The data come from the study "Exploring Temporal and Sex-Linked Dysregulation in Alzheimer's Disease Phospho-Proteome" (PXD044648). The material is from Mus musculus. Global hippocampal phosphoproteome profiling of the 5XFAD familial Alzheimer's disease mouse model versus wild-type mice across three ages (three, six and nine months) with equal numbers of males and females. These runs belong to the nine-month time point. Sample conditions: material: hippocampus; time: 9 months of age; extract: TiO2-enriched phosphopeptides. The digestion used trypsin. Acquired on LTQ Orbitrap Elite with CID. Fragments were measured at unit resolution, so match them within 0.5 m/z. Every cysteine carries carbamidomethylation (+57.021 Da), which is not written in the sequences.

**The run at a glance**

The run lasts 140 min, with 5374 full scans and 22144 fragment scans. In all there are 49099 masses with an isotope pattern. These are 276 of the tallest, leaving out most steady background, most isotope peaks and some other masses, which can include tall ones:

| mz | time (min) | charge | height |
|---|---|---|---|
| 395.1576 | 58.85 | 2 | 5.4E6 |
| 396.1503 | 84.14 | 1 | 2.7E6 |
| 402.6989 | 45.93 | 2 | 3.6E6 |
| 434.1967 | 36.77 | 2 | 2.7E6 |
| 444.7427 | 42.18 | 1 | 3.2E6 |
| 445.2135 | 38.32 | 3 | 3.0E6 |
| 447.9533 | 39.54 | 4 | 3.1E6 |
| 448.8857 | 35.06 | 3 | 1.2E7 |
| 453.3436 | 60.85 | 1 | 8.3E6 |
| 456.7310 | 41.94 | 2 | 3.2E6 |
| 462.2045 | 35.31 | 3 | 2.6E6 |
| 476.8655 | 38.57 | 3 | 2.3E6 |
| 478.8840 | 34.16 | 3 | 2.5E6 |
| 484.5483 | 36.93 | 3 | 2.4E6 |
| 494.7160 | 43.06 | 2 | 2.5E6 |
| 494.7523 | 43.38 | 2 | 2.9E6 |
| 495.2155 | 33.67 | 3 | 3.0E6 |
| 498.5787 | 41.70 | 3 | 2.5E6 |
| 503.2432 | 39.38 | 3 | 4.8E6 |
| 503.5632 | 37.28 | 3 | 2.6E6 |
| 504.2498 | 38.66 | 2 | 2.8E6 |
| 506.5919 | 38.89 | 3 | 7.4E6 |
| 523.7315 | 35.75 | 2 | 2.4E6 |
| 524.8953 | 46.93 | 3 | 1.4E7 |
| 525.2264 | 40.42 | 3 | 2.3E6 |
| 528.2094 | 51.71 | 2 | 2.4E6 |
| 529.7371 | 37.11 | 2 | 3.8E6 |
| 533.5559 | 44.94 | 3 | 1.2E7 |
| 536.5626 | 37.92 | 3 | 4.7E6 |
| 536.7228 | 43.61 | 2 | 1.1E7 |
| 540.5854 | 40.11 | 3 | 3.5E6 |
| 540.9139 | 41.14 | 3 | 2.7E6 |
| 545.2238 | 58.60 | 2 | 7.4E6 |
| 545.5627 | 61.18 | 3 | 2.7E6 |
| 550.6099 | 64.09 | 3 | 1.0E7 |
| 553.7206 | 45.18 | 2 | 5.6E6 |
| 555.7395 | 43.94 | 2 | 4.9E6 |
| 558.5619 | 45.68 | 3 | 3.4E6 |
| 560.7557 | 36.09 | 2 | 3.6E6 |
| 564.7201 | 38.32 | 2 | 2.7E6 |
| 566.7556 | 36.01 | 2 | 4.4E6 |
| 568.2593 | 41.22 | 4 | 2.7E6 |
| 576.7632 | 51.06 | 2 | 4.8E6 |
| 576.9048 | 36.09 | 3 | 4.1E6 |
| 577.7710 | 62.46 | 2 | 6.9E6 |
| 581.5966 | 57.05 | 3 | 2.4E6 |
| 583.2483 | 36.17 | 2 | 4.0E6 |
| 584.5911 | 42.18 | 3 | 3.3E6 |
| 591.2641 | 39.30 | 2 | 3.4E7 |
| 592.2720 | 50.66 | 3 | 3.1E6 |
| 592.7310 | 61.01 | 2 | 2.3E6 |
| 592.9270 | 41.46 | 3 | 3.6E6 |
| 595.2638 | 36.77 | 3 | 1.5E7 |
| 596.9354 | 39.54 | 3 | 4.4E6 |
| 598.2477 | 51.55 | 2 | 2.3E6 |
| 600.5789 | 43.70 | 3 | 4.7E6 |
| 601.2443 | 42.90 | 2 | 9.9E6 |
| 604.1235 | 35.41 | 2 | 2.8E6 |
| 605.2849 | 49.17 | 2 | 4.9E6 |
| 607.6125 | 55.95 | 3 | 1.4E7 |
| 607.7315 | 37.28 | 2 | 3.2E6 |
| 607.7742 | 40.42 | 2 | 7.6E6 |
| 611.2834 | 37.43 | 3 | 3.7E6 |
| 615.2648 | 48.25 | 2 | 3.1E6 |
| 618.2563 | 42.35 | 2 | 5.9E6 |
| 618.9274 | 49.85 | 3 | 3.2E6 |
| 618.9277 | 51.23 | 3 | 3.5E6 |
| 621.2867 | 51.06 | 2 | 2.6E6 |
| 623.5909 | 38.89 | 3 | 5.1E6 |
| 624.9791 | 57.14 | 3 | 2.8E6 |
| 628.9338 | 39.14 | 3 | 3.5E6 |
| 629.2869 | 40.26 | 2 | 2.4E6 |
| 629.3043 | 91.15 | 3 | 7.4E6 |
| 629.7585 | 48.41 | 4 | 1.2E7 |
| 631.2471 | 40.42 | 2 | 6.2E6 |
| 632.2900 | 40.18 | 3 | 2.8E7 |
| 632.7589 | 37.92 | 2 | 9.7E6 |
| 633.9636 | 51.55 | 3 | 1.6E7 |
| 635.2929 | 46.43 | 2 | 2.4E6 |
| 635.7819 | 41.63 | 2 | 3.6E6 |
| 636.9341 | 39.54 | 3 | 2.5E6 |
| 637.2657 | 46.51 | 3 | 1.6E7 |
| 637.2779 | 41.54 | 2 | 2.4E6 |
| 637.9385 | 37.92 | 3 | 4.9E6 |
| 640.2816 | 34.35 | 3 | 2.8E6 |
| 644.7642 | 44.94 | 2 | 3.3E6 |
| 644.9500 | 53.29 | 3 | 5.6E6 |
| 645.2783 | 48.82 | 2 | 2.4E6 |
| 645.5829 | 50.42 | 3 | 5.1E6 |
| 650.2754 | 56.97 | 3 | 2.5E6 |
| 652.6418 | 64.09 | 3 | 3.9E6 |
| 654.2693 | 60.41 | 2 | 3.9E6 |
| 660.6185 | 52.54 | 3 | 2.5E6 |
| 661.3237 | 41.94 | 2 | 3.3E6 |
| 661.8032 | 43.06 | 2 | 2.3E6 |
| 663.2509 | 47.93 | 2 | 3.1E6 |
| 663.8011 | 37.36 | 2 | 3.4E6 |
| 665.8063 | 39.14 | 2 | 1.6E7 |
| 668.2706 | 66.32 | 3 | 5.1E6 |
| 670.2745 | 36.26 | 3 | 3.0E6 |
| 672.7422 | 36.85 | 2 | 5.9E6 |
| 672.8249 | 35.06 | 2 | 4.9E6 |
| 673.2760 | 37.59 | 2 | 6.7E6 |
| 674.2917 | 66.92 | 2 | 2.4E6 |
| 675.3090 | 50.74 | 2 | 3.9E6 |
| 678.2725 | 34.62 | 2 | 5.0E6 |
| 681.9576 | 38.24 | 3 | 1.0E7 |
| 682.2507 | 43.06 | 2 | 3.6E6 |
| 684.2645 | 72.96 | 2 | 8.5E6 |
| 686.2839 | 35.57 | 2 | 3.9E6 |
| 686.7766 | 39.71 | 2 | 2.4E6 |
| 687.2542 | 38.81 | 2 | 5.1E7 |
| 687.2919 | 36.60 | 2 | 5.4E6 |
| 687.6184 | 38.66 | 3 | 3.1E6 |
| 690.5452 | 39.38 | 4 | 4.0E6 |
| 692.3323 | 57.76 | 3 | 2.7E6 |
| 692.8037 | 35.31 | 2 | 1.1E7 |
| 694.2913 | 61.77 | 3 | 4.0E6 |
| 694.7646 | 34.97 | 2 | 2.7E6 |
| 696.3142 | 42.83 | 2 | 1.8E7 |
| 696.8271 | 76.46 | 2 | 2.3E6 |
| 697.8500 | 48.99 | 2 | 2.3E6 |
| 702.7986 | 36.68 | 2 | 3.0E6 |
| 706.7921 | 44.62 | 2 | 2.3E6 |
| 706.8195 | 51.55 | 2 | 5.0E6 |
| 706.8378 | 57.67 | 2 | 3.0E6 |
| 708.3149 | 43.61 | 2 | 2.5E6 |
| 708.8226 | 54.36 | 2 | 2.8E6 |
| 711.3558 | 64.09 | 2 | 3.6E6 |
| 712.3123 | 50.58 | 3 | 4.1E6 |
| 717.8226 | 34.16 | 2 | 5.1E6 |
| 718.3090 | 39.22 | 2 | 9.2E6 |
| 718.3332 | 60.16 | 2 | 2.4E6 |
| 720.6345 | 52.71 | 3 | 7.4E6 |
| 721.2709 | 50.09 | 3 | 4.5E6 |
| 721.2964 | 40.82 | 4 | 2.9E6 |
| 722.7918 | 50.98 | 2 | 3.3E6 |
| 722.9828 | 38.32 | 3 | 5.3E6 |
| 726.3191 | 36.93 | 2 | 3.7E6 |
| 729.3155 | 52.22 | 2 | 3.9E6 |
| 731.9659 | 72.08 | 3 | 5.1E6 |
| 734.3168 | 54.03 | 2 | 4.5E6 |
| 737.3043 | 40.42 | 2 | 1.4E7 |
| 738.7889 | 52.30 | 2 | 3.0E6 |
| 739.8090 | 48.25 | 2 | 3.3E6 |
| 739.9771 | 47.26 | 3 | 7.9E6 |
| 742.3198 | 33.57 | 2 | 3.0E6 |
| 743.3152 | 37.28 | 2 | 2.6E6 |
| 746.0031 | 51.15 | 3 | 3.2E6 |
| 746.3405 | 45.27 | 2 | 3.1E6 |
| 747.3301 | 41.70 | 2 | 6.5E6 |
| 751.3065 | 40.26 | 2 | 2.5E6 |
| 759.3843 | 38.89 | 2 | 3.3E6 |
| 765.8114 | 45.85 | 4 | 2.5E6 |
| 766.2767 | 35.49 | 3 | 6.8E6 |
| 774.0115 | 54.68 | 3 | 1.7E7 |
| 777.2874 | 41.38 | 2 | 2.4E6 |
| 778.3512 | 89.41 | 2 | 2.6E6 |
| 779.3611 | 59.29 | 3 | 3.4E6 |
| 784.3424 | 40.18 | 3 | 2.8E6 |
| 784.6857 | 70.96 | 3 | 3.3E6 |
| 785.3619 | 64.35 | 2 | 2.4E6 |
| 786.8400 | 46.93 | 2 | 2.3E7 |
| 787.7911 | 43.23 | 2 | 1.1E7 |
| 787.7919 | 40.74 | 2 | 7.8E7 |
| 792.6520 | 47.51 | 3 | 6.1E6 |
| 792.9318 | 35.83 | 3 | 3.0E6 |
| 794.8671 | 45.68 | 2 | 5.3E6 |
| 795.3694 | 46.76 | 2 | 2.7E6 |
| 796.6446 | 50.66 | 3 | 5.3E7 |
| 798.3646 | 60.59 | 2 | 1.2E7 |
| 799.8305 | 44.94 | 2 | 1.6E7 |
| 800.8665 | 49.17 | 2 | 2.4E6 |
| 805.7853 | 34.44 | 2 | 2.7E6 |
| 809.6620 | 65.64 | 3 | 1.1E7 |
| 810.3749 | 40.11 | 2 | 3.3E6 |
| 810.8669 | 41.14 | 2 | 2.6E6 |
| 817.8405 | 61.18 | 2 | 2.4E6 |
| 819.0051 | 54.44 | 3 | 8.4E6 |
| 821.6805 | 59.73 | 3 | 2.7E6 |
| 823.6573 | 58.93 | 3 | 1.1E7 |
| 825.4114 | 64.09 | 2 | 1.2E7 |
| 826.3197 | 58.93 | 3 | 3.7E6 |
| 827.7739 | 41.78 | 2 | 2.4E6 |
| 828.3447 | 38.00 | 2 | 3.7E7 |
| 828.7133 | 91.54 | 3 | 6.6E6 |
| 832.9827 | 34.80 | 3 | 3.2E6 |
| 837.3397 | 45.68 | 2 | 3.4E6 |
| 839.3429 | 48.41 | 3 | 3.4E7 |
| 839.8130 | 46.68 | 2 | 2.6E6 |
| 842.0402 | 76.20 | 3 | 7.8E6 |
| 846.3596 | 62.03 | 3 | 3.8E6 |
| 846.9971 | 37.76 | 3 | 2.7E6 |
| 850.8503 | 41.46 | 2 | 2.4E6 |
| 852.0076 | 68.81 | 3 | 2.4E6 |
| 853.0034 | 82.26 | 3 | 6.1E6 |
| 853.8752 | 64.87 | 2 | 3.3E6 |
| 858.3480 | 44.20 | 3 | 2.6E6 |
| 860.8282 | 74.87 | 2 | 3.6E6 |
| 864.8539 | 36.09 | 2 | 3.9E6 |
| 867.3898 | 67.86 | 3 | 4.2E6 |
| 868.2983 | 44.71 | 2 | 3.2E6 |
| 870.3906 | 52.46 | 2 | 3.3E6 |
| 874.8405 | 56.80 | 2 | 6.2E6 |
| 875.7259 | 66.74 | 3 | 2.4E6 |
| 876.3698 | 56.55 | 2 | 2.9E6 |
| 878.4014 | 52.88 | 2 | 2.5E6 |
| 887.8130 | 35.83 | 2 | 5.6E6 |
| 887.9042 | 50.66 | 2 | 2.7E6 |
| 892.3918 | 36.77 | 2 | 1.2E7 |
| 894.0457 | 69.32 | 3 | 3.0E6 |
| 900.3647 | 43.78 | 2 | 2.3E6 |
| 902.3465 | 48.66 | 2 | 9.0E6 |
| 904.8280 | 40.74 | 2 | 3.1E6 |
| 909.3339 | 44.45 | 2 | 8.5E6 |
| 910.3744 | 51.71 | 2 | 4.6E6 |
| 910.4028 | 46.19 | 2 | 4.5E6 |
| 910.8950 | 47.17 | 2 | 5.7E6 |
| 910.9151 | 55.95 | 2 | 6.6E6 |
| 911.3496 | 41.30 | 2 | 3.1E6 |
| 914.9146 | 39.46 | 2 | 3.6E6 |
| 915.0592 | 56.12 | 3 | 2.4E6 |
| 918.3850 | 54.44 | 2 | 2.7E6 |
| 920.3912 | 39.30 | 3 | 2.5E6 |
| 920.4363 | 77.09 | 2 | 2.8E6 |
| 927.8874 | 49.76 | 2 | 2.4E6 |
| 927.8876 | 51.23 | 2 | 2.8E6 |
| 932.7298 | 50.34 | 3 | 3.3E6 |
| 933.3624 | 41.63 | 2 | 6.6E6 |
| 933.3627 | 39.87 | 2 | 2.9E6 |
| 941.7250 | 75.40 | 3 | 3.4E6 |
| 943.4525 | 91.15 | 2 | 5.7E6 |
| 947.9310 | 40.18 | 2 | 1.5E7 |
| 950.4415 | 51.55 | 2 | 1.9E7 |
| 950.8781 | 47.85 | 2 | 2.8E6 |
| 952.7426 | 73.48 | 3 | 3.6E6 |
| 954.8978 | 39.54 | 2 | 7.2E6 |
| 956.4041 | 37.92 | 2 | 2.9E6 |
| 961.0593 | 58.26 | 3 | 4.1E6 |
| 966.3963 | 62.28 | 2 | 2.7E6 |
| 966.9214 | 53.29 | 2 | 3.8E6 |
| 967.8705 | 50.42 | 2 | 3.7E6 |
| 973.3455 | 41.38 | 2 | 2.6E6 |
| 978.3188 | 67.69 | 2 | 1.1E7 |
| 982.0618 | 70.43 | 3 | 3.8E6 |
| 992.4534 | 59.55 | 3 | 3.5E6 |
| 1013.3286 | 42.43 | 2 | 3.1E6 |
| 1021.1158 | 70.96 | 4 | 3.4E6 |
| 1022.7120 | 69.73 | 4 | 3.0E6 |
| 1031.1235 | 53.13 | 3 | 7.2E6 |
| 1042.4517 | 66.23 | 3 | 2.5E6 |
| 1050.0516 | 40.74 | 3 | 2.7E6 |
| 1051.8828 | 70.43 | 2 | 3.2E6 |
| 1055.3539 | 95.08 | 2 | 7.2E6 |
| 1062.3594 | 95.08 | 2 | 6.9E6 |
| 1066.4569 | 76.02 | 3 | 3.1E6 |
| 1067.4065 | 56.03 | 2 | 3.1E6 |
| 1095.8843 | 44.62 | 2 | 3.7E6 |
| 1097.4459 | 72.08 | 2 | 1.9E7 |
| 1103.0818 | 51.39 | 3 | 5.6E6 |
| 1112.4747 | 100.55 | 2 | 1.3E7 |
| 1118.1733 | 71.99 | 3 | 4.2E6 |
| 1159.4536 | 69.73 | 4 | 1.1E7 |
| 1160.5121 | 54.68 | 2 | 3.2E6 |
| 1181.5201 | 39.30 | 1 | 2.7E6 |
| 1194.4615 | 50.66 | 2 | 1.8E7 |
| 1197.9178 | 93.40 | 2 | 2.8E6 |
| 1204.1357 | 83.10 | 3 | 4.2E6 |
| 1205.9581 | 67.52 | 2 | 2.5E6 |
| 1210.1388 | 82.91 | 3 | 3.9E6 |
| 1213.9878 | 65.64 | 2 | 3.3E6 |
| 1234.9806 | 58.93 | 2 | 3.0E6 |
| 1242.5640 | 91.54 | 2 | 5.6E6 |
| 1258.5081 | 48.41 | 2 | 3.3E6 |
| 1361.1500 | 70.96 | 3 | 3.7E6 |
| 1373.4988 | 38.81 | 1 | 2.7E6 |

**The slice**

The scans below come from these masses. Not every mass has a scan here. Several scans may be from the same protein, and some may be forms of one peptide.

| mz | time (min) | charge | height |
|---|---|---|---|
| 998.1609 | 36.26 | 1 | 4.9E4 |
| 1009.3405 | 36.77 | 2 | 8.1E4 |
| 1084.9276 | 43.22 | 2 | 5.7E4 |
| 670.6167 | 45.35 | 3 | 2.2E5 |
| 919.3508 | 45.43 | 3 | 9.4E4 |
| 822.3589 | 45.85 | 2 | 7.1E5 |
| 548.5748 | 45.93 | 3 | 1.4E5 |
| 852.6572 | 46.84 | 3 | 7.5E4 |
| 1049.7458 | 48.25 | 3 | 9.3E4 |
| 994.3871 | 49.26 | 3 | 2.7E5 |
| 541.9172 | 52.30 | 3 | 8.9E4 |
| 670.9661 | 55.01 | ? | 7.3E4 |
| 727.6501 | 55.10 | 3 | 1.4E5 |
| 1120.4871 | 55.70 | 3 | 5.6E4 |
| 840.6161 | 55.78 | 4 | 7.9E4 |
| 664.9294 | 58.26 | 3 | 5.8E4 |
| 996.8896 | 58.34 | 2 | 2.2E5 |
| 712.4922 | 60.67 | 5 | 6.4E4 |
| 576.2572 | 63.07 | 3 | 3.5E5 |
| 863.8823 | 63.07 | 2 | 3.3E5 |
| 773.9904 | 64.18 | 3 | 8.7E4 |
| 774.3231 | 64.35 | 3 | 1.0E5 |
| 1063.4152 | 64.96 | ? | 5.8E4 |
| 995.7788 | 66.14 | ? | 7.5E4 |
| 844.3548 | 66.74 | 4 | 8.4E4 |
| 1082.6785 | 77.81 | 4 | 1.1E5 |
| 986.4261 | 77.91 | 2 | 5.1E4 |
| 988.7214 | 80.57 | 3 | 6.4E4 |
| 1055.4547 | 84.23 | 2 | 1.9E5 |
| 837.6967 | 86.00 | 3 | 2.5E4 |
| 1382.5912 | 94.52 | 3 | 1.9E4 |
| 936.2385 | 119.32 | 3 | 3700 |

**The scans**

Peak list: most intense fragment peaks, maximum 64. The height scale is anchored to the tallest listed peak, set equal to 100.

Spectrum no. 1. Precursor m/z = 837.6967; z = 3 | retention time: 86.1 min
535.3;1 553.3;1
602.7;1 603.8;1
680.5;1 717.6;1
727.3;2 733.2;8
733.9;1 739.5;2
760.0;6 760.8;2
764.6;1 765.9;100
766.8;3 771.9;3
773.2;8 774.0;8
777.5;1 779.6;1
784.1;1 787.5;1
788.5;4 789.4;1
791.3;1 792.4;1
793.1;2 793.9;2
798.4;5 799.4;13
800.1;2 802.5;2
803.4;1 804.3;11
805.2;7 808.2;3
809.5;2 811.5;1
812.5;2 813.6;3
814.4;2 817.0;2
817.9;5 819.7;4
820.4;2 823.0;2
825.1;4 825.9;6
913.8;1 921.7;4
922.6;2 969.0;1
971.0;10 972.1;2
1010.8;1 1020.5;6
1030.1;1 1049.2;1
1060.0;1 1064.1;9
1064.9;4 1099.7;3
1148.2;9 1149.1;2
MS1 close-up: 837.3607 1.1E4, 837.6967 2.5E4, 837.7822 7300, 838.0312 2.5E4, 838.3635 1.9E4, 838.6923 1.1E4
Annotated peaks:
mz,ion
765.9,y19+++
773.2,b8
799.4,y20+++
804.3,y12-H2O++
813.6,y12++
971.0,y15++
1064.1,y17++
1148.2,y19++
Assignment: DTPASVDSIPLEWDHDYDLS[Phospho]R 45%; alternatively DTPASVDS[Phospho]IPLEWDHDYDLSR 30%; alternatively DTPASVDSIPLEWDHDY[Phospho]DLSR 20%
From: Nesprin-1 (Syne1, Q6ZWR6)

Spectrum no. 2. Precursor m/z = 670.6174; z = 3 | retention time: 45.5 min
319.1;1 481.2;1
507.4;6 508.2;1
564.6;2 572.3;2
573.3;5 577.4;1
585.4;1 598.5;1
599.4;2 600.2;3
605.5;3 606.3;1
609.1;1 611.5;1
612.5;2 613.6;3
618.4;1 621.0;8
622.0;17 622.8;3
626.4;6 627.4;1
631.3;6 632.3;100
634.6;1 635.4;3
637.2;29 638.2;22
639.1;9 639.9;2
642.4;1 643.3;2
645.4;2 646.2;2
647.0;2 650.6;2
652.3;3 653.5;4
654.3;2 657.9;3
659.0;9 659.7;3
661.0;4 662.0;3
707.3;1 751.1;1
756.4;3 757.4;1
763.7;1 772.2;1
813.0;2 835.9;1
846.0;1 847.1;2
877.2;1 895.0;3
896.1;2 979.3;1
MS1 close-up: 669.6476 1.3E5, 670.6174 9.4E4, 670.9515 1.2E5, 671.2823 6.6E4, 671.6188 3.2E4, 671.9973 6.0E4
Annotated peaks:
mz,ion
756.4,y12++
895.0,b14-H2O++
Assignment: EQKLS[Phospho]TDDLKT[Phospho]EEEGK 75%; alternatively EQKLST[Phospho]DDLKT[Phospho]EEEGK 20%
From: Sodium channel regulatory subunit beta-2 (Scn2b, Q56A07)

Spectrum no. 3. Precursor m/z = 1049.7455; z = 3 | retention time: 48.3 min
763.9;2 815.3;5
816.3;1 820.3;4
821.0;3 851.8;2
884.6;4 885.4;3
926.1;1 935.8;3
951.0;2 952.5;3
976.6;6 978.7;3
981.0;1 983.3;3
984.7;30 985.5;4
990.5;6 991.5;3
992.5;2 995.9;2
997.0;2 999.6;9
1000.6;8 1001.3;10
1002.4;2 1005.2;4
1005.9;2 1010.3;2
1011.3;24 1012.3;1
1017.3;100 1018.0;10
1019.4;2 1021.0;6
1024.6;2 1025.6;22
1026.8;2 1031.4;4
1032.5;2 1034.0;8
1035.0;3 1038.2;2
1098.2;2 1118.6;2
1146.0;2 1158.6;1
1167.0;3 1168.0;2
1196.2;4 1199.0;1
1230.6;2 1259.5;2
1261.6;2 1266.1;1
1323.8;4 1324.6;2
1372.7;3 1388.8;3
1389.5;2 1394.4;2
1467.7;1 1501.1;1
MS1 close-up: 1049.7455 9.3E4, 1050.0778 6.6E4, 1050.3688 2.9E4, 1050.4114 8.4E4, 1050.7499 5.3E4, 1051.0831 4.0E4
Annotated peaks:
mz,ion
815.3,b9
816.3,b9 iso1
976.6,y16-H3PO4++
983.3,y8
999.6,b19++
1001.3,b27+++
1017.3,p-H3PO4+++
1025.6,y16++
1034.0,b20-H3PO4++
1167.0,y19++
1196.2,b22++
1230.6,b23-H3PO4++
1323.8,b25-H3PO4++
Assignment: RGGGGGDEEPGEYQHIQTES[Phospho]PES[Phospho]ADEQK 70%; alternatively RGGGGGDEEPGEYQHIQT[Phospho]ESPES[Phospho]ADEQK 25%
From: A-kinase anchor protein 12 (Akap12, Q9WTQ5)

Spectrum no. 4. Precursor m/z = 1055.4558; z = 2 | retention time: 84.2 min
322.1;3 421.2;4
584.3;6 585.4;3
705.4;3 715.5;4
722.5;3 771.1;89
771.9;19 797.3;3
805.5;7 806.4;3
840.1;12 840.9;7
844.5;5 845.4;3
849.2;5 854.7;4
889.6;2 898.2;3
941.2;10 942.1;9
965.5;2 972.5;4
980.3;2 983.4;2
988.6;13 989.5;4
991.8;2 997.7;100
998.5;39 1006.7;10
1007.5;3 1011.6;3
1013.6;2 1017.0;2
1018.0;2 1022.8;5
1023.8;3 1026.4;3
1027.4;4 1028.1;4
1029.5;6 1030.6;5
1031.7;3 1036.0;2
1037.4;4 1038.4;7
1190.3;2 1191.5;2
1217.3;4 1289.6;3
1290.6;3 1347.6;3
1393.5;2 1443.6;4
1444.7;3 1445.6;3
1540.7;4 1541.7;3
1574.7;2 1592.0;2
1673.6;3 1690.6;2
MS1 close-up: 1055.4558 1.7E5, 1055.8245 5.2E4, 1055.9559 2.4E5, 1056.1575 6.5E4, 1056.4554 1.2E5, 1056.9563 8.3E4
Annotated peaks:
mz,ion
322.1,y2
421.2,y3
584.3,y4
585.4,y4 iso1
715.5,y5
722.5,y12++
771.1,y13++
805.5,y14-H3PO4++
844.5,y6
845.4,y6 iso1
941.2,y16++
972.5,y7
983.4,b10-H3PO4
997.7,y17++
1006.7,p-H3PO4++
1029.5,y8
1289.6,y10
1290.6,y10 iso1
1443.6,y12
1444.7,y12 iso1
1540.7,y13
1541.7,y13 iso1
Assignment: DLSSS[Phospho]PPGPYGQEMYVFR 90%
From: 5'-AMP-activated protein kinase subunit beta-2 (Prkab2, Q6PAM0)

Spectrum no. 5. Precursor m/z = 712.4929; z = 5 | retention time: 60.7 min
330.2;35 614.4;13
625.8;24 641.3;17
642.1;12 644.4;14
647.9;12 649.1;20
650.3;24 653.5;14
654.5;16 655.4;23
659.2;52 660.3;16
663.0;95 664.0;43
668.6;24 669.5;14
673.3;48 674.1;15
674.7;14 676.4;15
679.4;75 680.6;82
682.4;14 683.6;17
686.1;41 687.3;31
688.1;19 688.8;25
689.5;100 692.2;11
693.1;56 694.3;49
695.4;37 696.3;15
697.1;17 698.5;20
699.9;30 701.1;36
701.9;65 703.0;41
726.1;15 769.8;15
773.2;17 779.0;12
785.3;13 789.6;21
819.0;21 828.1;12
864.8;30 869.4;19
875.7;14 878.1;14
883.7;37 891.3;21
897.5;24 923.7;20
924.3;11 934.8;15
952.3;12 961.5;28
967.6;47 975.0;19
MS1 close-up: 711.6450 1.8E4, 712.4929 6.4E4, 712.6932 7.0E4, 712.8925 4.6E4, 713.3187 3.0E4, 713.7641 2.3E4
Annotated peaks:
mz,ion
330.2,y7++ or y3-NH3
641.3,y7-H2O
659.2,y7
693.1,p-H3PO4^5
869.4,y9
891.3,y16++
Assignment: SQSELDDQHDYDSVASDEDT[Phospho]DQEPLPSAGATR 25%; alternatively SQSELDDQHDYDSVAS[Phospho]DEDTDQEPLPSAGATR 20%; alternatively SQSELDDQHDYDS[Phospho]VASDEDTDQEPLPSAGATR 15%; alternatively S[Phospho]QSELDDQHDYDSVASDEDTDQEPLPSAGATR 10%
From: ARF GTPase-activating protein GIT1 (Git1, Q68FF6), if the peptide is right

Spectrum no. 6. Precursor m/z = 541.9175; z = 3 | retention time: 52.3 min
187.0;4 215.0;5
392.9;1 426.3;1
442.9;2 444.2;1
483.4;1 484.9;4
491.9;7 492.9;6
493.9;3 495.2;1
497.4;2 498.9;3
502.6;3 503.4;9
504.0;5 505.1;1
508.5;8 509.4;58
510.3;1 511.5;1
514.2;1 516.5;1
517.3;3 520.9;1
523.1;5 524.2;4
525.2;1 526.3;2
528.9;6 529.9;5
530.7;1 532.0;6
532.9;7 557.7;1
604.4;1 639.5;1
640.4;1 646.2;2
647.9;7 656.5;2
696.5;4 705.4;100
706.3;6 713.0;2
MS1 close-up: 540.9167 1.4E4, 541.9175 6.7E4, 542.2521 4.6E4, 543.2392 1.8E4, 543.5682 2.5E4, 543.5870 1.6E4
Annotated peaks:
mz,ion
215.0,b2
509.4,p-H3PO4+++
526.3,y8++
647.9,y10++
705.4,y11++
Assignment: DVDSRPEIQRLDT[Phospho] 85%; alternatively DVDS[Phospho]RPEIQRLDT 10%
From: CKLF-like MARVEL transmembrane domain-containing protein 4 (Cmtm4, Q8CJ61)

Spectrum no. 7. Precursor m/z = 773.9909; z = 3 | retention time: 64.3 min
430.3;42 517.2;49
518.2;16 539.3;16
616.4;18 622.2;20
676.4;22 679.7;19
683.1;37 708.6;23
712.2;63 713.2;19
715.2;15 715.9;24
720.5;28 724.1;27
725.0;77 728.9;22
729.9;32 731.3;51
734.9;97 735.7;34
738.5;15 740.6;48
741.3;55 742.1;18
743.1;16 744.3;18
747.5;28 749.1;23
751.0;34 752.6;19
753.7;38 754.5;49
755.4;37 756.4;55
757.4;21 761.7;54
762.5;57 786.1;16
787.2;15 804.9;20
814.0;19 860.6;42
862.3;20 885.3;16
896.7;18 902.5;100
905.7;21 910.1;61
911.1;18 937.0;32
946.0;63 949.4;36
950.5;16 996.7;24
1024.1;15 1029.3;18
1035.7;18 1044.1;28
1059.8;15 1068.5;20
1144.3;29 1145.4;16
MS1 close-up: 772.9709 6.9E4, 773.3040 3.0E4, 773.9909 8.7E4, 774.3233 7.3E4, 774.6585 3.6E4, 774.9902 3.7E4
Annotated peaks:
mz,ion
430.3,y4
517.2,y5
518.2,y5 iso1
539.3,y10++
616.4,y6
622.2,b11++
712.2,b6
713.2,b6 iso1
729.9,b13++
731.3,y7
741.3,p-H3PO4+++
761.7,y14++
804.9,y15++
862.3,y8 or y16++
896.7,b17-H3PO4++
902.5,b16++
937.0,b17-H2O++
946.0,b17++
949.4,y9
950.5,y9 iso1
1029.3,b9
1044.1,b19++
1144.3,b10
Assignment: S[Phospho]NSLDDSTEDVQSMDVSPVSK 55%; alternatively SNS[Phospho]LDDSTEDVQSMDVSPVSK 40%
From: MAP7 domain-containing protein 2 (Map7d2, A2AG50)

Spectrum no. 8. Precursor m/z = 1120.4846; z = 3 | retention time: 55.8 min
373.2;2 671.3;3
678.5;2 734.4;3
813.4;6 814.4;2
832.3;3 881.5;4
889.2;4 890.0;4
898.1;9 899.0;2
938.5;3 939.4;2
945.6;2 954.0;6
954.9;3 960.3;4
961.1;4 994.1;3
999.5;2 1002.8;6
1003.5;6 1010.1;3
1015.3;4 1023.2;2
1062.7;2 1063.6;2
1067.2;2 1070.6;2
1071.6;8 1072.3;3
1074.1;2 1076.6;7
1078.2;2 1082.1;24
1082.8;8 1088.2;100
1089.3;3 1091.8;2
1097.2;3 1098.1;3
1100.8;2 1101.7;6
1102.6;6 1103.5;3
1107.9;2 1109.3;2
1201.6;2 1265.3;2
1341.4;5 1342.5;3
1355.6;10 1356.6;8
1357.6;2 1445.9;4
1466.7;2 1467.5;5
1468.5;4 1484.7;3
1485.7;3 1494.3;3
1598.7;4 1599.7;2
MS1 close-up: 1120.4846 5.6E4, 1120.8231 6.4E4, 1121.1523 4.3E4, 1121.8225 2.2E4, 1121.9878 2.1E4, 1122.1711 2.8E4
Annotated peaks:
mz,ion
373.2,y3
671.3,b11++
734.4,b13-H3PO4++
813.4,y7
814.4,y7 iso1
881.5,b15++
898.1,y16++
954.0,b17-H3PO4++
960.3,b8
1010.1,y18++
1082.8,y20-H3PO4++
1088.2,p-H3PO4+++
1341.4,b11
1342.5,b11 iso1
1355.6,y12
1356.6,y12 iso1
1467.5,b13-H3PO4
1468.5,b13-H3PO4 iso1
1484.7,y13
1598.7,y14
1599.7,y14 iso1
Assignment: TEDERITN[Deamidated]HEDGS[Phospho]PVNEPNETTPLTEPEK 90%
From: Neural cell adhesion molecule 2 (Ncam2, O35136)

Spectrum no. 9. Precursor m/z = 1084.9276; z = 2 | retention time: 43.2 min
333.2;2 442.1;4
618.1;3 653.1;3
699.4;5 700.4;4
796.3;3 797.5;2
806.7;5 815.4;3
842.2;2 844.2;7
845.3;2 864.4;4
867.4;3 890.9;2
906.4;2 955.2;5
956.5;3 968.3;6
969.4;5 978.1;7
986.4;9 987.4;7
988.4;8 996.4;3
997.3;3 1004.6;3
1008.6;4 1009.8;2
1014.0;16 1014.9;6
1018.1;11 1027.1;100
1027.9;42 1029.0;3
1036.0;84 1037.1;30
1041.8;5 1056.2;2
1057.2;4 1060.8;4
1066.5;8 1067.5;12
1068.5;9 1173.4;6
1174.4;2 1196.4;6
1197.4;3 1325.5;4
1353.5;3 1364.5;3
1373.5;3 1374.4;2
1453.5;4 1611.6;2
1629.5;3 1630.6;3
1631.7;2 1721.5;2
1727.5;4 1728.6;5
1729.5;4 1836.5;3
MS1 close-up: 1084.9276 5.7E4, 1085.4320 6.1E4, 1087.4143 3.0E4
Annotated peaks:
mz,ion
333.2,y3
442.1,b5
618.1,y6-H3PO4
796.3,b8
844.2,y8
845.3,y8 iso1
864.4,y16++
867.4,b9
968.3,a10
996.4,b10
1036.0,p-H3PO4++
1067.5,b11
1068.5,b11 iso1
1173.4,y11
1174.4,y11 iso1
1196.4,b12
1197.4,b12 iso1
1325.5,b13
1364.5,b14-H2O
1373.5,y13
1374.4,y13 iso1
1453.5,b15
1629.5,y16-H3PO4
1630.6,y15
1631.7,y15 iso1
1721.5,b17
1727.5,y16
1728.6,y16 iso1
1836.5,b18
Assignment: GPSEAPQEAEAEEGATS[Phospho]DGEK 55%; alternatively GPSEAPQEAEAEEGAT[Phospho]SDGEK 45%
From: A-kinase anchor protein 12 (Akap12, Q9WTQ5)

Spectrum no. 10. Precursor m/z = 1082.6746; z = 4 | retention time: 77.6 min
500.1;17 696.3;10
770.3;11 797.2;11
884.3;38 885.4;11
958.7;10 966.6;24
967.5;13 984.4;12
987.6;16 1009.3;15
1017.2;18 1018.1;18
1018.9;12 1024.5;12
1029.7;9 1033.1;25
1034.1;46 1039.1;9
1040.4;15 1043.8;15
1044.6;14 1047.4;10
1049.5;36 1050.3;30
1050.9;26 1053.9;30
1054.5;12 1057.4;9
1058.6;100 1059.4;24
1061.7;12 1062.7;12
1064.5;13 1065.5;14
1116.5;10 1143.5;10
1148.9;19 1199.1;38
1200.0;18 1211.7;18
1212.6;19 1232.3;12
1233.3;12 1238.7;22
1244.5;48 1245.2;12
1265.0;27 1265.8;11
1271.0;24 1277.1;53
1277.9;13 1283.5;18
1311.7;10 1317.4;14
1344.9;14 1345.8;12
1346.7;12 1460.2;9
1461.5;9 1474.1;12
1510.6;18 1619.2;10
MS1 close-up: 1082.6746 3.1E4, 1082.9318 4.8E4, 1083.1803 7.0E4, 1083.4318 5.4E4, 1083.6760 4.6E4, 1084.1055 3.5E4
Annotated peaks:
mz,ion
500.1,b5
696.3,y5
770.3,y14++
797.2,y6
884.3,y7
885.4,y7 iso1
984.4,b10
1040.4,y9
1058.6,p-H3PO4++++
1199.1,b22++
1244.5,y34+++ or y35-H3PO4+++
1277.1,y35+++
1311.7,b25++
Assignment: EADALPASTQEQDQAHGS[Phospho]SS[Phospho]PEPAGS[Phospho]PSEGEGVSTWESFK 20%; alternatively EADALPASTQEQDQAHGSS[Phospho]S[Phospho]PEPAGS[Phospho]PSEGEGVSTWESFK 15%; alternatively EADALPAS[Phospho]TQEQDQAHGSSS[Phospho]PEPAGS[Phospho]PSEGEGVSTWESFK 15%
From: A-kinase anchor protein 12 (Akap12, Q9WTQ5), if the peptide is right

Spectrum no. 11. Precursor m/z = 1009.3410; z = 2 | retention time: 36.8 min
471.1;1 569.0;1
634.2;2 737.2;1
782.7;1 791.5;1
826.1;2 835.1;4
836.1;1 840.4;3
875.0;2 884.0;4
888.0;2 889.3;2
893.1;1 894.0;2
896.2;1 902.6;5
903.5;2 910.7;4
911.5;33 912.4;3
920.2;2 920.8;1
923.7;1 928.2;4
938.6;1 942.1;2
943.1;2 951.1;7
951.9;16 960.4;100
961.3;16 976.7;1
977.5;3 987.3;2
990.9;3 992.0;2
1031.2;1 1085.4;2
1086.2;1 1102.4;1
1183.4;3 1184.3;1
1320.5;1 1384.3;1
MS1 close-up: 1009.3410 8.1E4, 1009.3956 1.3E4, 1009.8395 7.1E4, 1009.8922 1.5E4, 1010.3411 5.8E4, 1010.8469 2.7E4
Annotated peaks:
mz,ion
471.1,b5-H3PO4
634.2,y5
737.2,b7-H3PO4
835.1,b7
836.1,b7 iso1
840.4,y14++
875.0,y15-H3PO4++
889.3,y8-H3PO4
960.4,p-H3PO4++
1183.4,y10
1184.3,y10 iso1
Assignment: GNS[Phospho]DDEHPVAS[Phospho]DNDEEK 99%
From: RNA polymerase-associated protein LEO1 (Leo1, Q5XJE5)

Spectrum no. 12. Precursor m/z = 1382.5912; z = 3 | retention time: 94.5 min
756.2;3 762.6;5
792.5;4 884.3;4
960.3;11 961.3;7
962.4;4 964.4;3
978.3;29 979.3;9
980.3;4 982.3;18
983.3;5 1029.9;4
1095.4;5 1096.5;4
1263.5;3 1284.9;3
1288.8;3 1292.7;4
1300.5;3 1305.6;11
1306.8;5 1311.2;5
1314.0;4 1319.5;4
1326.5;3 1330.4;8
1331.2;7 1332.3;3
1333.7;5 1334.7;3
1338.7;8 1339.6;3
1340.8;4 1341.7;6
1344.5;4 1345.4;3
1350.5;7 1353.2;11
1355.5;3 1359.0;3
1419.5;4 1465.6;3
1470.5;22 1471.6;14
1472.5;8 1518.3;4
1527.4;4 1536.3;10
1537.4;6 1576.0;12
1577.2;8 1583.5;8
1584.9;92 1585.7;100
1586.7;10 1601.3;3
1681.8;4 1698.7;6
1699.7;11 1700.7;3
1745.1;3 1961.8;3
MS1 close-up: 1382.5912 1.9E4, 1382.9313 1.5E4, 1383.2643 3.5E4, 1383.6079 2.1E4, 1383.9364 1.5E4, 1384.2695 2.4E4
Annotated peaks:
mz,ion
756.2,y6
884.3,y8-H3PO4
960.3,b9-H2O
961.3,b9-H2O iso1
978.3,b9
979.3,b9 iso1
982.3,y8
983.3,y8 iso1
1095.4,y9
1096.5,y9 iso1
1305.6,y22++
1338.7,b24++
1350.5,b12
1355.5,y11-H2O
1465.6,b13
1470.5,y12
1471.6,y12 iso1
1536.3,y26++
1576.0,y27-NH3++ or y27-H2O++
1583.5,y13
1584.9,y27++
1585.7,y28-H3PO4++
Assignment: SESGEEM[Oxidation]LVPFQDAPVEVEENTELPDYLPEDES[Phospho]PTK 80%; alternatively SESGEEM[Oxidation]LVPFQDAPVEVEENTELPDYLPEDESPT[Phospho]K 10%
From: Armadillo repeat-containing protein 1 (Armc1, Q9D7A8)

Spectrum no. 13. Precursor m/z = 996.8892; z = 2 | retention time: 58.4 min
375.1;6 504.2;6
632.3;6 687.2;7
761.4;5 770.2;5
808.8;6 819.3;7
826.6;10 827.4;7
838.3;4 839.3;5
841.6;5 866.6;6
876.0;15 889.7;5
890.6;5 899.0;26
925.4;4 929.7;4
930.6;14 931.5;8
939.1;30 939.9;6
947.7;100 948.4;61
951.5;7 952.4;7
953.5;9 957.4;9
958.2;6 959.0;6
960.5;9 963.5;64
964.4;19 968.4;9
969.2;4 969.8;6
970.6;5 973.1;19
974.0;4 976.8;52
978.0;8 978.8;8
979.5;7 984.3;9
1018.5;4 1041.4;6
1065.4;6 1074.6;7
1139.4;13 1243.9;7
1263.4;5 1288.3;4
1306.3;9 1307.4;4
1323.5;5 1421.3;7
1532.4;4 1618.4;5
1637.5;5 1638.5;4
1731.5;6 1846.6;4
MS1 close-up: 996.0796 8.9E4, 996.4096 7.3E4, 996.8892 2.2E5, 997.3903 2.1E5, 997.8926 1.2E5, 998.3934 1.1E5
Annotated peaks:
mz,ion
375.1,y3
504.2,y4
632.3,y5
687.2,b6
761.4,y6
770.2,y13-H3PO4++
819.3,y13++
876.0,y14++
947.7,p-H3PO4++
951.5,b8
1041.4,y9-H3PO4
1065.4,b9
1139.4,y9
1263.4,b11-H3PO4
1288.3,y10-H2O
1306.3,y10
1307.4,y10 iso1
1323.5,y11-H3PO4
1421.3,y11
1532.4,y12-H2O
1618.4,b13
1637.5,y13
1638.5,y13 iso1
1731.5,b14
1846.6,b15
Assignment: LELSEDS[Phospho]PNS[Phospho]EQELDK 98%
From: Sickle tail protein (Skt, A2AQ25)

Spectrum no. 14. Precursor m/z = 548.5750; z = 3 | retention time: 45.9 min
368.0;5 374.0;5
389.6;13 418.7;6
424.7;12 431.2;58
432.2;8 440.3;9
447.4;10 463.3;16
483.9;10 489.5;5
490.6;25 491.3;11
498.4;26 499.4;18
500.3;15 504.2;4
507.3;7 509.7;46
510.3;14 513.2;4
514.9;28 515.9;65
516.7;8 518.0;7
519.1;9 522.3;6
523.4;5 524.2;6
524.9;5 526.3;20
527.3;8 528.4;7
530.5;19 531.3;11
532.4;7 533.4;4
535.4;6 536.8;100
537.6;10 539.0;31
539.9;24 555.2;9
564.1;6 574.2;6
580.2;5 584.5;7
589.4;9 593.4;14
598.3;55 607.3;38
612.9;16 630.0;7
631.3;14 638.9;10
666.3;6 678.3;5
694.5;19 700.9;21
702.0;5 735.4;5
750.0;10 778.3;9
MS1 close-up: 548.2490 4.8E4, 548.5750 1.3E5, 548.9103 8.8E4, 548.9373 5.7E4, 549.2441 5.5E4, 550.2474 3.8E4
Annotated peaks:
mz,ion
368.0,b3
389.6,y7++
431.2,y4
432.2,y4 iso1
440.3,y8++
483.9,y9++
515.9,p-H3PO4+++
526.3,y5-H2O
527.3,y5-H2O iso1
564.1,b5
580.2,b6-H3PO4
598.3,b11-H2O++
607.3,b11++
631.3,y6
638.9,y12++
678.3,b6
778.3,y7
Assignment: GET[Phospho]PVNSTM[Oxidation]SIGQAR 90%; alternatively GETPVNS[Phospho]TM[Oxidation]SIGQAR 5%
From: Guanine nucleotide-binding protein G(I)/G(S)/G(O) subunit gamma-3 (Gng3, P63216)

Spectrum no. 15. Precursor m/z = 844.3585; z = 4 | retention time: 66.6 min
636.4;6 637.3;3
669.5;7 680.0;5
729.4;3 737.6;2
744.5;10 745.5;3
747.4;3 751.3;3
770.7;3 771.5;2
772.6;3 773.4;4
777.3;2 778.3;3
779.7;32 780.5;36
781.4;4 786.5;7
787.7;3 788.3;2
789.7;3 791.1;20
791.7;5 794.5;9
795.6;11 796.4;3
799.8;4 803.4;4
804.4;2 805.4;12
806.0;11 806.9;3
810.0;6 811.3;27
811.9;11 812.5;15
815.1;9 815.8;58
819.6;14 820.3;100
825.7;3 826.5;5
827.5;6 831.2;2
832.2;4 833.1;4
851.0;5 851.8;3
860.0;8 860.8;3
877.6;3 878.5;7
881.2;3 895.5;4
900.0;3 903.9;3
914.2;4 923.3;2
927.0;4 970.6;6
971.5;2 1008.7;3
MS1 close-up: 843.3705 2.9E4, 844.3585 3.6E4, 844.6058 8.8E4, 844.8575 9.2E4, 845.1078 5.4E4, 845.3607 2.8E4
Annotated peaks:
mz,ion
636.4,y6
637.3,y6 iso1
744.5,y14++
751.3,y7
779.7,y15++
820.3,p-H3PO4++++
860.0,b15-H3PO4++
Assignment: T[Phospho]PSELHNDNFSLS[Phospho]TIAEGSHPNDDPSAPHK 25%; alternatively T[Phospho]PSELHNDNFSLST[Phospho]IAEGSHPNDDPSAPHK 15%; alternatively T[Phospho]PSELHNDNFS[Phospho]LSTIAEGSHPNDDPSAPHK 15%; alternatively TPS[Phospho]ELHNDNFSLS[Phospho]TIAEGSHPNDDPSAPHK 10%
From: Isoform 2 of Chondroitin sulfate proteoglycan 5 (Cspg5, Q71M36-2), if the peptide is right

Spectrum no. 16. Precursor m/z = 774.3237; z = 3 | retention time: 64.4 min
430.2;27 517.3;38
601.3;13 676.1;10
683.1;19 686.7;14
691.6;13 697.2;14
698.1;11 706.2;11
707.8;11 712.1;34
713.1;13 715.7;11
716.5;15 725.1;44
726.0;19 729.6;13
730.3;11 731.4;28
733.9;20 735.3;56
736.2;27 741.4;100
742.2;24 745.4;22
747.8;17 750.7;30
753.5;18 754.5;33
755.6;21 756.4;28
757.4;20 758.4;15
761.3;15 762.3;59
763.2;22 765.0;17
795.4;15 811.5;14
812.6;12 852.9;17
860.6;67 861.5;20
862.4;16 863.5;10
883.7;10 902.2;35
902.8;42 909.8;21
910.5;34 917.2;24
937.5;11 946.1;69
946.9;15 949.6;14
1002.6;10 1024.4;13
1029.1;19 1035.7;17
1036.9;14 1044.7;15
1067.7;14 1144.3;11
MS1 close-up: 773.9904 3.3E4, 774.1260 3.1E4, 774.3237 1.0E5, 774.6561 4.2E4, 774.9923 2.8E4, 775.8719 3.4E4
Annotated peaks:
mz,ion
430.2,y4
517.3,y5
712.1,b6
713.1,b6 iso1
731.4,y7
741.4,p-H3PO4+++
761.3,y14++
795.4,b14++
852.9,b15++
902.2,b16++
946.1,b17++
949.6,y9
1144.3,b10
Assignment: S[Phospho]NSLDDSTEDVQSMDVSPVSK selected as M+1 45%; alternatively SNS[Phospho]LDDSTEDVQSMDVSPVSK selected as M+1 40%
From: MAP7 domain-containing protein 2 (Map7d2, A2AG50)

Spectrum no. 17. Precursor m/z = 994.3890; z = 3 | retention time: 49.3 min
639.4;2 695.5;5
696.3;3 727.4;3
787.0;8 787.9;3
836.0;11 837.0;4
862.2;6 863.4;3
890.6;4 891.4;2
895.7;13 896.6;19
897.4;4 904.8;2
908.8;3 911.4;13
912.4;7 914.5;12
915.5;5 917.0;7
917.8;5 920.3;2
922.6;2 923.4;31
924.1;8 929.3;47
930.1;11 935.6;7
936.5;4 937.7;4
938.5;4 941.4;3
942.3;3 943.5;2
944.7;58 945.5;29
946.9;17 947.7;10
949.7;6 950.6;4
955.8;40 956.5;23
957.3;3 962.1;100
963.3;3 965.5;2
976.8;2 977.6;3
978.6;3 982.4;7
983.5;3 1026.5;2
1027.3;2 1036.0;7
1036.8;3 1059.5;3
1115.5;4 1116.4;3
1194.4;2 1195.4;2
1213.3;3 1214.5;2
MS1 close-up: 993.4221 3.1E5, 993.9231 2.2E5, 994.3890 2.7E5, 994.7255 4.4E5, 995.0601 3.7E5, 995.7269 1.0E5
Annotated peaks: no ion series assigned
Assignment: none found

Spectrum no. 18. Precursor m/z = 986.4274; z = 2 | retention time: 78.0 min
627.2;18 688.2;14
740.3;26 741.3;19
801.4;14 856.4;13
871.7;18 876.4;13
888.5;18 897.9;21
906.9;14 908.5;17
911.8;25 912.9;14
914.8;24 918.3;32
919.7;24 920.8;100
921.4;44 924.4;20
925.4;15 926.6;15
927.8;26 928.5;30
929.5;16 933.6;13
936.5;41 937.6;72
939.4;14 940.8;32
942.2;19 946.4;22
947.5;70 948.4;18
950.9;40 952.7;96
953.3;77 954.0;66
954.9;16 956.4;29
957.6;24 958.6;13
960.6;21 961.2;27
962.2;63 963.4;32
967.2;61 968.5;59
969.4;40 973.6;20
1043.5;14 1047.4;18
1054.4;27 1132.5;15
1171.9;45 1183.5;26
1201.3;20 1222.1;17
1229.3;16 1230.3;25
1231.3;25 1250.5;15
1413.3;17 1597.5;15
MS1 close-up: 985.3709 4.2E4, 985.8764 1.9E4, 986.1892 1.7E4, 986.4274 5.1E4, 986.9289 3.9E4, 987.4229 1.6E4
Annotated peaks:
mz,ion
688.2,y6
918.3,y8
937.6,p-H3PO4++
956.4,b10-H3PO4
1047.4,y9
1054.4,b10
1597.5,b15
Assignment: ITVNGDSS[Phospho]AETEELANEI 40%; alternatively ITVNGDS[Phospho]SAETEELANEI 40%; alternatively IT[Phospho]VNGDSSAETEELANEI 5%
From: N-alpha-acetyltransferase 15, NatA auxiliary subunit (Naa15, Q80UM3)

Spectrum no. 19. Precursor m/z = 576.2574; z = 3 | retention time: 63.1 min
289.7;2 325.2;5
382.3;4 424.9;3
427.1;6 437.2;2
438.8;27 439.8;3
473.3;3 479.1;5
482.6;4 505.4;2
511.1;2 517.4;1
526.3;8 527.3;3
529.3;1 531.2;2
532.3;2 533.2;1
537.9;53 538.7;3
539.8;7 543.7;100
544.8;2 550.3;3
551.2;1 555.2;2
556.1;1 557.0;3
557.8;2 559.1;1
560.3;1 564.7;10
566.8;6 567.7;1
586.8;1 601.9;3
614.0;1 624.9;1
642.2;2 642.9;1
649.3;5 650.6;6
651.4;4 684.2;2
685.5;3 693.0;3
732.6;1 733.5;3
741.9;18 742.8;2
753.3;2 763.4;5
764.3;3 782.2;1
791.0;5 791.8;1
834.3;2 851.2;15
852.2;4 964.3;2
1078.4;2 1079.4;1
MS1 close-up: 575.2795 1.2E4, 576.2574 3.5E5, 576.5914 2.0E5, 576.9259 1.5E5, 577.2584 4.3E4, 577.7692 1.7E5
Annotated peaks:
mz,ion
325.2,b8++
382.3,b9++
427.1,y3
438.8,b10++
473.3,b11-H3PO4++
479.1,b6
482.6,y7++
526.3,y9-H3PO4++
537.9,b12-H3PO4++
539.8,y8++
543.7,p-H3PO4+++
550.3,a7
601.9,b13-H3PO4++
649.3,b8
650.6,b13++
684.2,y5
685.5,b14-H3PO4++
741.9,b15-H3PO4++
753.3,y6-H3PO4
763.4,b9
764.3,b9 iso1
791.0,b15++
851.2,y6
852.2,y6 iso1
1078.4,y8
1079.4,y8 iso1
Assignment: HGGGGIVANLS[Phospho]EQS[Phospho]LK 99%
From: Protein phosphatase 1 regulatory subunit 7 (Ppp1r7, Q3UM45)

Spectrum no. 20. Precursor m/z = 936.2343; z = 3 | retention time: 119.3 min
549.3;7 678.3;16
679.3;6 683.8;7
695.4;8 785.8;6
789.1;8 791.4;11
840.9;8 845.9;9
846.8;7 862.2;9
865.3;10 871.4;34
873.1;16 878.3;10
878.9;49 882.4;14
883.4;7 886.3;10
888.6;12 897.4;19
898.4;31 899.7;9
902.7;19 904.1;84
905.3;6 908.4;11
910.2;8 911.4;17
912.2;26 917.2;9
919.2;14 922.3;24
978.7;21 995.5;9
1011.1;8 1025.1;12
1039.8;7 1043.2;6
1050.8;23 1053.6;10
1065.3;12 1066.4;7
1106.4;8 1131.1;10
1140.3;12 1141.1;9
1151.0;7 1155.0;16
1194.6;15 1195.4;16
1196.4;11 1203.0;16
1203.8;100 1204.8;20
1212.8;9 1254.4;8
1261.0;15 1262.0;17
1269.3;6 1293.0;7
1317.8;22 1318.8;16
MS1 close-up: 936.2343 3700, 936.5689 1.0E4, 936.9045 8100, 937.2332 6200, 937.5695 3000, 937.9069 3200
Annotated peaks:
mz,ion
549.3,y8++
871.4,y6
912.2,b17++
917.2,y15++
1025.1,b19++
Assignment: LLQSFSGLKSATHLLILLIRLWQR 90%
From: Protein PTHB1 (Bbs9, Q811G0)

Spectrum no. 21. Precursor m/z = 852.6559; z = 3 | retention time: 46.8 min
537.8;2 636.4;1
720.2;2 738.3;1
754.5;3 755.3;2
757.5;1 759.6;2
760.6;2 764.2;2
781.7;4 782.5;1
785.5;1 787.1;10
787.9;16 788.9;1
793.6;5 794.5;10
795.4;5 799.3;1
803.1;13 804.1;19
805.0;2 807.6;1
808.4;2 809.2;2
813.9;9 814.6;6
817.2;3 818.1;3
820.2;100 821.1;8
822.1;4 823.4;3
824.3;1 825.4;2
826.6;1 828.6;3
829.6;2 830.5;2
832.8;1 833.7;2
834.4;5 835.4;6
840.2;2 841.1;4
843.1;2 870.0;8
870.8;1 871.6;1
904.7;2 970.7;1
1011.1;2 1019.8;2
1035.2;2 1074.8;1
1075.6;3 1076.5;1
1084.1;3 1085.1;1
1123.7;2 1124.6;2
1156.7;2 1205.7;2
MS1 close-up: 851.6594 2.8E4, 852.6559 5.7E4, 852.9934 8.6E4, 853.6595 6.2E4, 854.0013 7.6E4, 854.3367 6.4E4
Annotated peaks:
mz,ion
537.8,y8++
720.2,b6-H3PO4
804.1,b18+++
817.2,b7-H3PO4
820.2,p-H3PO4+++
823.4,b12++
870.0,y13++
1011.1,y15++
1084.1,y17-H3PO4++
Assignment: YQEDS[Phospho]DPERS[Phospho]DYEEHQLQK 90%; alternatively YQEDS[Phospho]DPERSDY[Phospho]EEHQLQK 5%
From: RNA demethylase ALKBH5 (Alkbh5, Q3TSG4)

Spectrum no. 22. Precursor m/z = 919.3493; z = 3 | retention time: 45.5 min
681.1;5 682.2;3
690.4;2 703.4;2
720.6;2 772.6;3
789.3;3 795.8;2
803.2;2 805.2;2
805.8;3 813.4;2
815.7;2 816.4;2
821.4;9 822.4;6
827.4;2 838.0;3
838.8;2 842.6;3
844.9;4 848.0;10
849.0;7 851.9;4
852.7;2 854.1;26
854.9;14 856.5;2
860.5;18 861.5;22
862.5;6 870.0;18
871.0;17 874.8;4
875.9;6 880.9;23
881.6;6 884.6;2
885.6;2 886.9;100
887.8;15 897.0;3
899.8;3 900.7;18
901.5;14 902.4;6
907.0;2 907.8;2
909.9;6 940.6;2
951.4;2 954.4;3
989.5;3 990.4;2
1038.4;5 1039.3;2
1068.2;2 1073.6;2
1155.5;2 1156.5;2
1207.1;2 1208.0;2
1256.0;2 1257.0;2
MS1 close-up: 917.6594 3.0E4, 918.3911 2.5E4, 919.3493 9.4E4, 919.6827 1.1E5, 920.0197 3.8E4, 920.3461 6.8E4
Annotated peaks:
mz,ion
681.1,b6
682.2,b6 iso1
821.4,a8
844.9,b14++
886.9,p-H3PO4+++
989.5,y17-H3PO4++
1038.4,y17++
1207.1,b21-H3PO4++
Assignment: DEHGLEPAS[Phospho]PRHS[Phospho]DNPS[Phospho]EEGEVK 70%
From: Chromodomain-helicase-DNA-binding protein 2 (Chd2, E9PZM4), if the peptide is right

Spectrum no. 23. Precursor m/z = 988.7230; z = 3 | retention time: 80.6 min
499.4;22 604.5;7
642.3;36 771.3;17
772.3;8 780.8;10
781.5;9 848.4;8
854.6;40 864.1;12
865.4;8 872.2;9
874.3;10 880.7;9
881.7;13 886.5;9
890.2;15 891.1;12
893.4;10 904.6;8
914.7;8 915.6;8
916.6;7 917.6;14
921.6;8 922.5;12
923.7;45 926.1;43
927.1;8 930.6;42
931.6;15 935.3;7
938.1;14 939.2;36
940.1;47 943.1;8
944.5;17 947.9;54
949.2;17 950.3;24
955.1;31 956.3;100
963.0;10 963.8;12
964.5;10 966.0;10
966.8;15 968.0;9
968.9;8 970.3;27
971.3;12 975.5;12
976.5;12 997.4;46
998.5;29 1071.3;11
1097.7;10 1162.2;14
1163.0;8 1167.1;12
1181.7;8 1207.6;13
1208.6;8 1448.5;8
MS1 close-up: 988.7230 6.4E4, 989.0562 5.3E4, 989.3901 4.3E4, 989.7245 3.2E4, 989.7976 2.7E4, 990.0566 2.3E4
Annotated peaks:
mz,ion
499.4,y8++
604.5,y10++
642.3,y5
771.3,y6
772.3,y6 iso1
780.8,y13++
854.6,y14++
935.3,b17-H3PO4++
938.1,b8-H2O
947.9,y16++
956.3,p-H3PO4+++
975.5,b17-H2O++
997.4,y8
998.5,y8 iso1
1071.3,b9
1162.2,b20++
1181.7,y20++
1207.6,y10
1208.6,y10 iso1
Assignment: SS[Phospho]TCSS[Phospho]GEDSVFSHEPLPEEPCLPR 15%; alternatively SSTCS[Phospho]S[Phospho]GEDSVFSHEPLPEEPCLPR 10%; alternatively S[Phospho]STCSS[Phospho]GEDSVFSHEPLPEEPCLPR 10%; alternatively SS[Phospho]TCS[Phospho]SGEDSVFSHEPLPEEPCLPR 10%
From: Fibroblast growth factor receptor 1 (Fgfr1, P16092), if the peptide is right

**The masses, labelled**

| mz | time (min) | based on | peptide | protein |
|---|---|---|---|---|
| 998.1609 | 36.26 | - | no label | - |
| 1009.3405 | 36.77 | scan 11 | GNS[Phospho]DDEHPVAS[Phospho]DNDEEK | Leo1 |
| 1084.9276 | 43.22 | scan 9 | GPSEAPQEAEAEEGATS[Phospho]DGEK (site uncertain) | Akap12 |
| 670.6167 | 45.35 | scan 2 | EQKLS[Phospho]TDDLKT[Phospho]EEEGK (site uncertain) | Scn2b |
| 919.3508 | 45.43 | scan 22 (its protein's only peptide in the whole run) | DEHGLEPAS[Phospho]PRHS[Phospho]DNPS[Phospho]EEGEVK (uncertain) | Chd2, if the peptide is right (rests on one peptide) |
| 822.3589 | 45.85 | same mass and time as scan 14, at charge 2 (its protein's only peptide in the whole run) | GET[Phospho]PVNSTM[Oxidation]SIGQAR (site uncertain) | Gng3 (rests on one peptide) |
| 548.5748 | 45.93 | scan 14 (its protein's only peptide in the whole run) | GET[Phospho]PVNSTM[Oxidation]SIGQAR (site uncertain) | Gng3 (rests on one peptide) |
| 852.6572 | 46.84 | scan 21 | YQEDS[Phospho]DPERS[Phospho]DYEEHQLQK (site uncertain) | Alkbh5 |
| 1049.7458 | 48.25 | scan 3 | RGGGGGDEEPGEYQHIQTES[Phospho]PES[Phospho]ADEQK (site uncertain) | Akap12 |
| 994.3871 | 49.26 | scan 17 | no label | - |
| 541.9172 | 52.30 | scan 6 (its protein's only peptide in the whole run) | DVDSRPEIQRLDT[Phospho] (site uncertain) | Cmtm4 (rests on one peptide) |
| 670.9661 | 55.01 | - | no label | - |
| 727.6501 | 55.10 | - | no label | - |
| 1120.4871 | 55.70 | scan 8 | TEDERITN[Deamidated]HEDGS[Phospho]PVNEPNETTPLTEPEK | Ncam2 |
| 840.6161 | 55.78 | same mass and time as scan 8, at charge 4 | TEDERITN[Deamidated]HEDGS[Phospho]PVNEPNETTPLTEPEK | Ncam2 |
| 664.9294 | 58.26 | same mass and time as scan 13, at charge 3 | LELSEDS[Phospho]PNS[Phospho]EQELDK | Skt |
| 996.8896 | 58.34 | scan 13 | LELSEDS[Phospho]PNS[Phospho]EQELDK | Skt |
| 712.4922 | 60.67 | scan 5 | SQSELDDQHDYDSVASDEDT[Phospho]DQEPLPSAGATR (only a guess) | Git1, if the peptide is right |
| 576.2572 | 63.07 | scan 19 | HGGGGIVANLS[Phospho]EQS[Phospho]LK | Ppp1r7 |
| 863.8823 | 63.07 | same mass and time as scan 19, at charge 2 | HGGGGIVANLS[Phospho]EQS[Phospho]LK | Ppp1r7 |
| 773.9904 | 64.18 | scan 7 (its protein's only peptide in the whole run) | S[Phospho]NSLDDSTEDVQSMDVSPVSK (site uncertain) | Map7d2 (rests on one peptide) |
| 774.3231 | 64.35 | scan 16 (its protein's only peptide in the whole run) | S[Phospho]NSLDDSTEDVQSMDVSPVSK selected as M+1 (site uncertain) | Map7d2 (rests on one peptide) |
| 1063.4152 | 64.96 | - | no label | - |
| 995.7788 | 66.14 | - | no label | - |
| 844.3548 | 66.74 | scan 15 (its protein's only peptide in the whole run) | T[Phospho]PSELHNDNFSLS[Phospho]TIAEGSHPNDDPSAPHK (only a guess) | Cspg5, if the peptide is right (rests on one peptide) |
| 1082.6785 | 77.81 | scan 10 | EADALPASTQEQDQAHGS[Phospho]SS[Phospho]PEPAGS[Phospho]PSEGEGVSTWESFK (only a guess) | Akap12, if the peptide is right |
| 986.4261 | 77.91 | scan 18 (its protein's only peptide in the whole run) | ITVNGDSS[Phospho]AETEELANEI (site uncertain) | Naa15 (rests on one peptide) |
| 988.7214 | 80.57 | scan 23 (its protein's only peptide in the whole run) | SS[Phospho]TCSS[Phospho]GEDSVFSHEPLPEEPCLPR (only a guess) | Fgfr1, if the peptide is right (rests on one peptide) |
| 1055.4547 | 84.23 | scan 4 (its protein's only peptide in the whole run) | DLSSS[Phospho]PPGPYGQEMYVFR | Prkab2 (rests on one peptide) |
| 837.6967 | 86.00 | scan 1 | DTPASVDSIPLEWDHDYDLS[Phospho]R (site uncertain) | Syne1 |
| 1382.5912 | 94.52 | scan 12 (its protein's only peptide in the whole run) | SESGEEM[Oxidation]LVPFQDAPVEVEENTELPDYLPEDES[Phospho]PTK (site uncertain) | Armc1 (rests on one peptide) |
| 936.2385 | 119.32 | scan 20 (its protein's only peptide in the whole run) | LLQSFSGLKSATHLLILLIRLWQR | Bbs9 (rests on one peptide) |

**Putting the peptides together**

- Scans 3 and 9: 2 peptides of A-kinase anchor protein 12 (Akap12, Q9WTQ5). These scans cover residues 521-548 and 568-588 of its 1684 residues. Scan 10 may belong here too.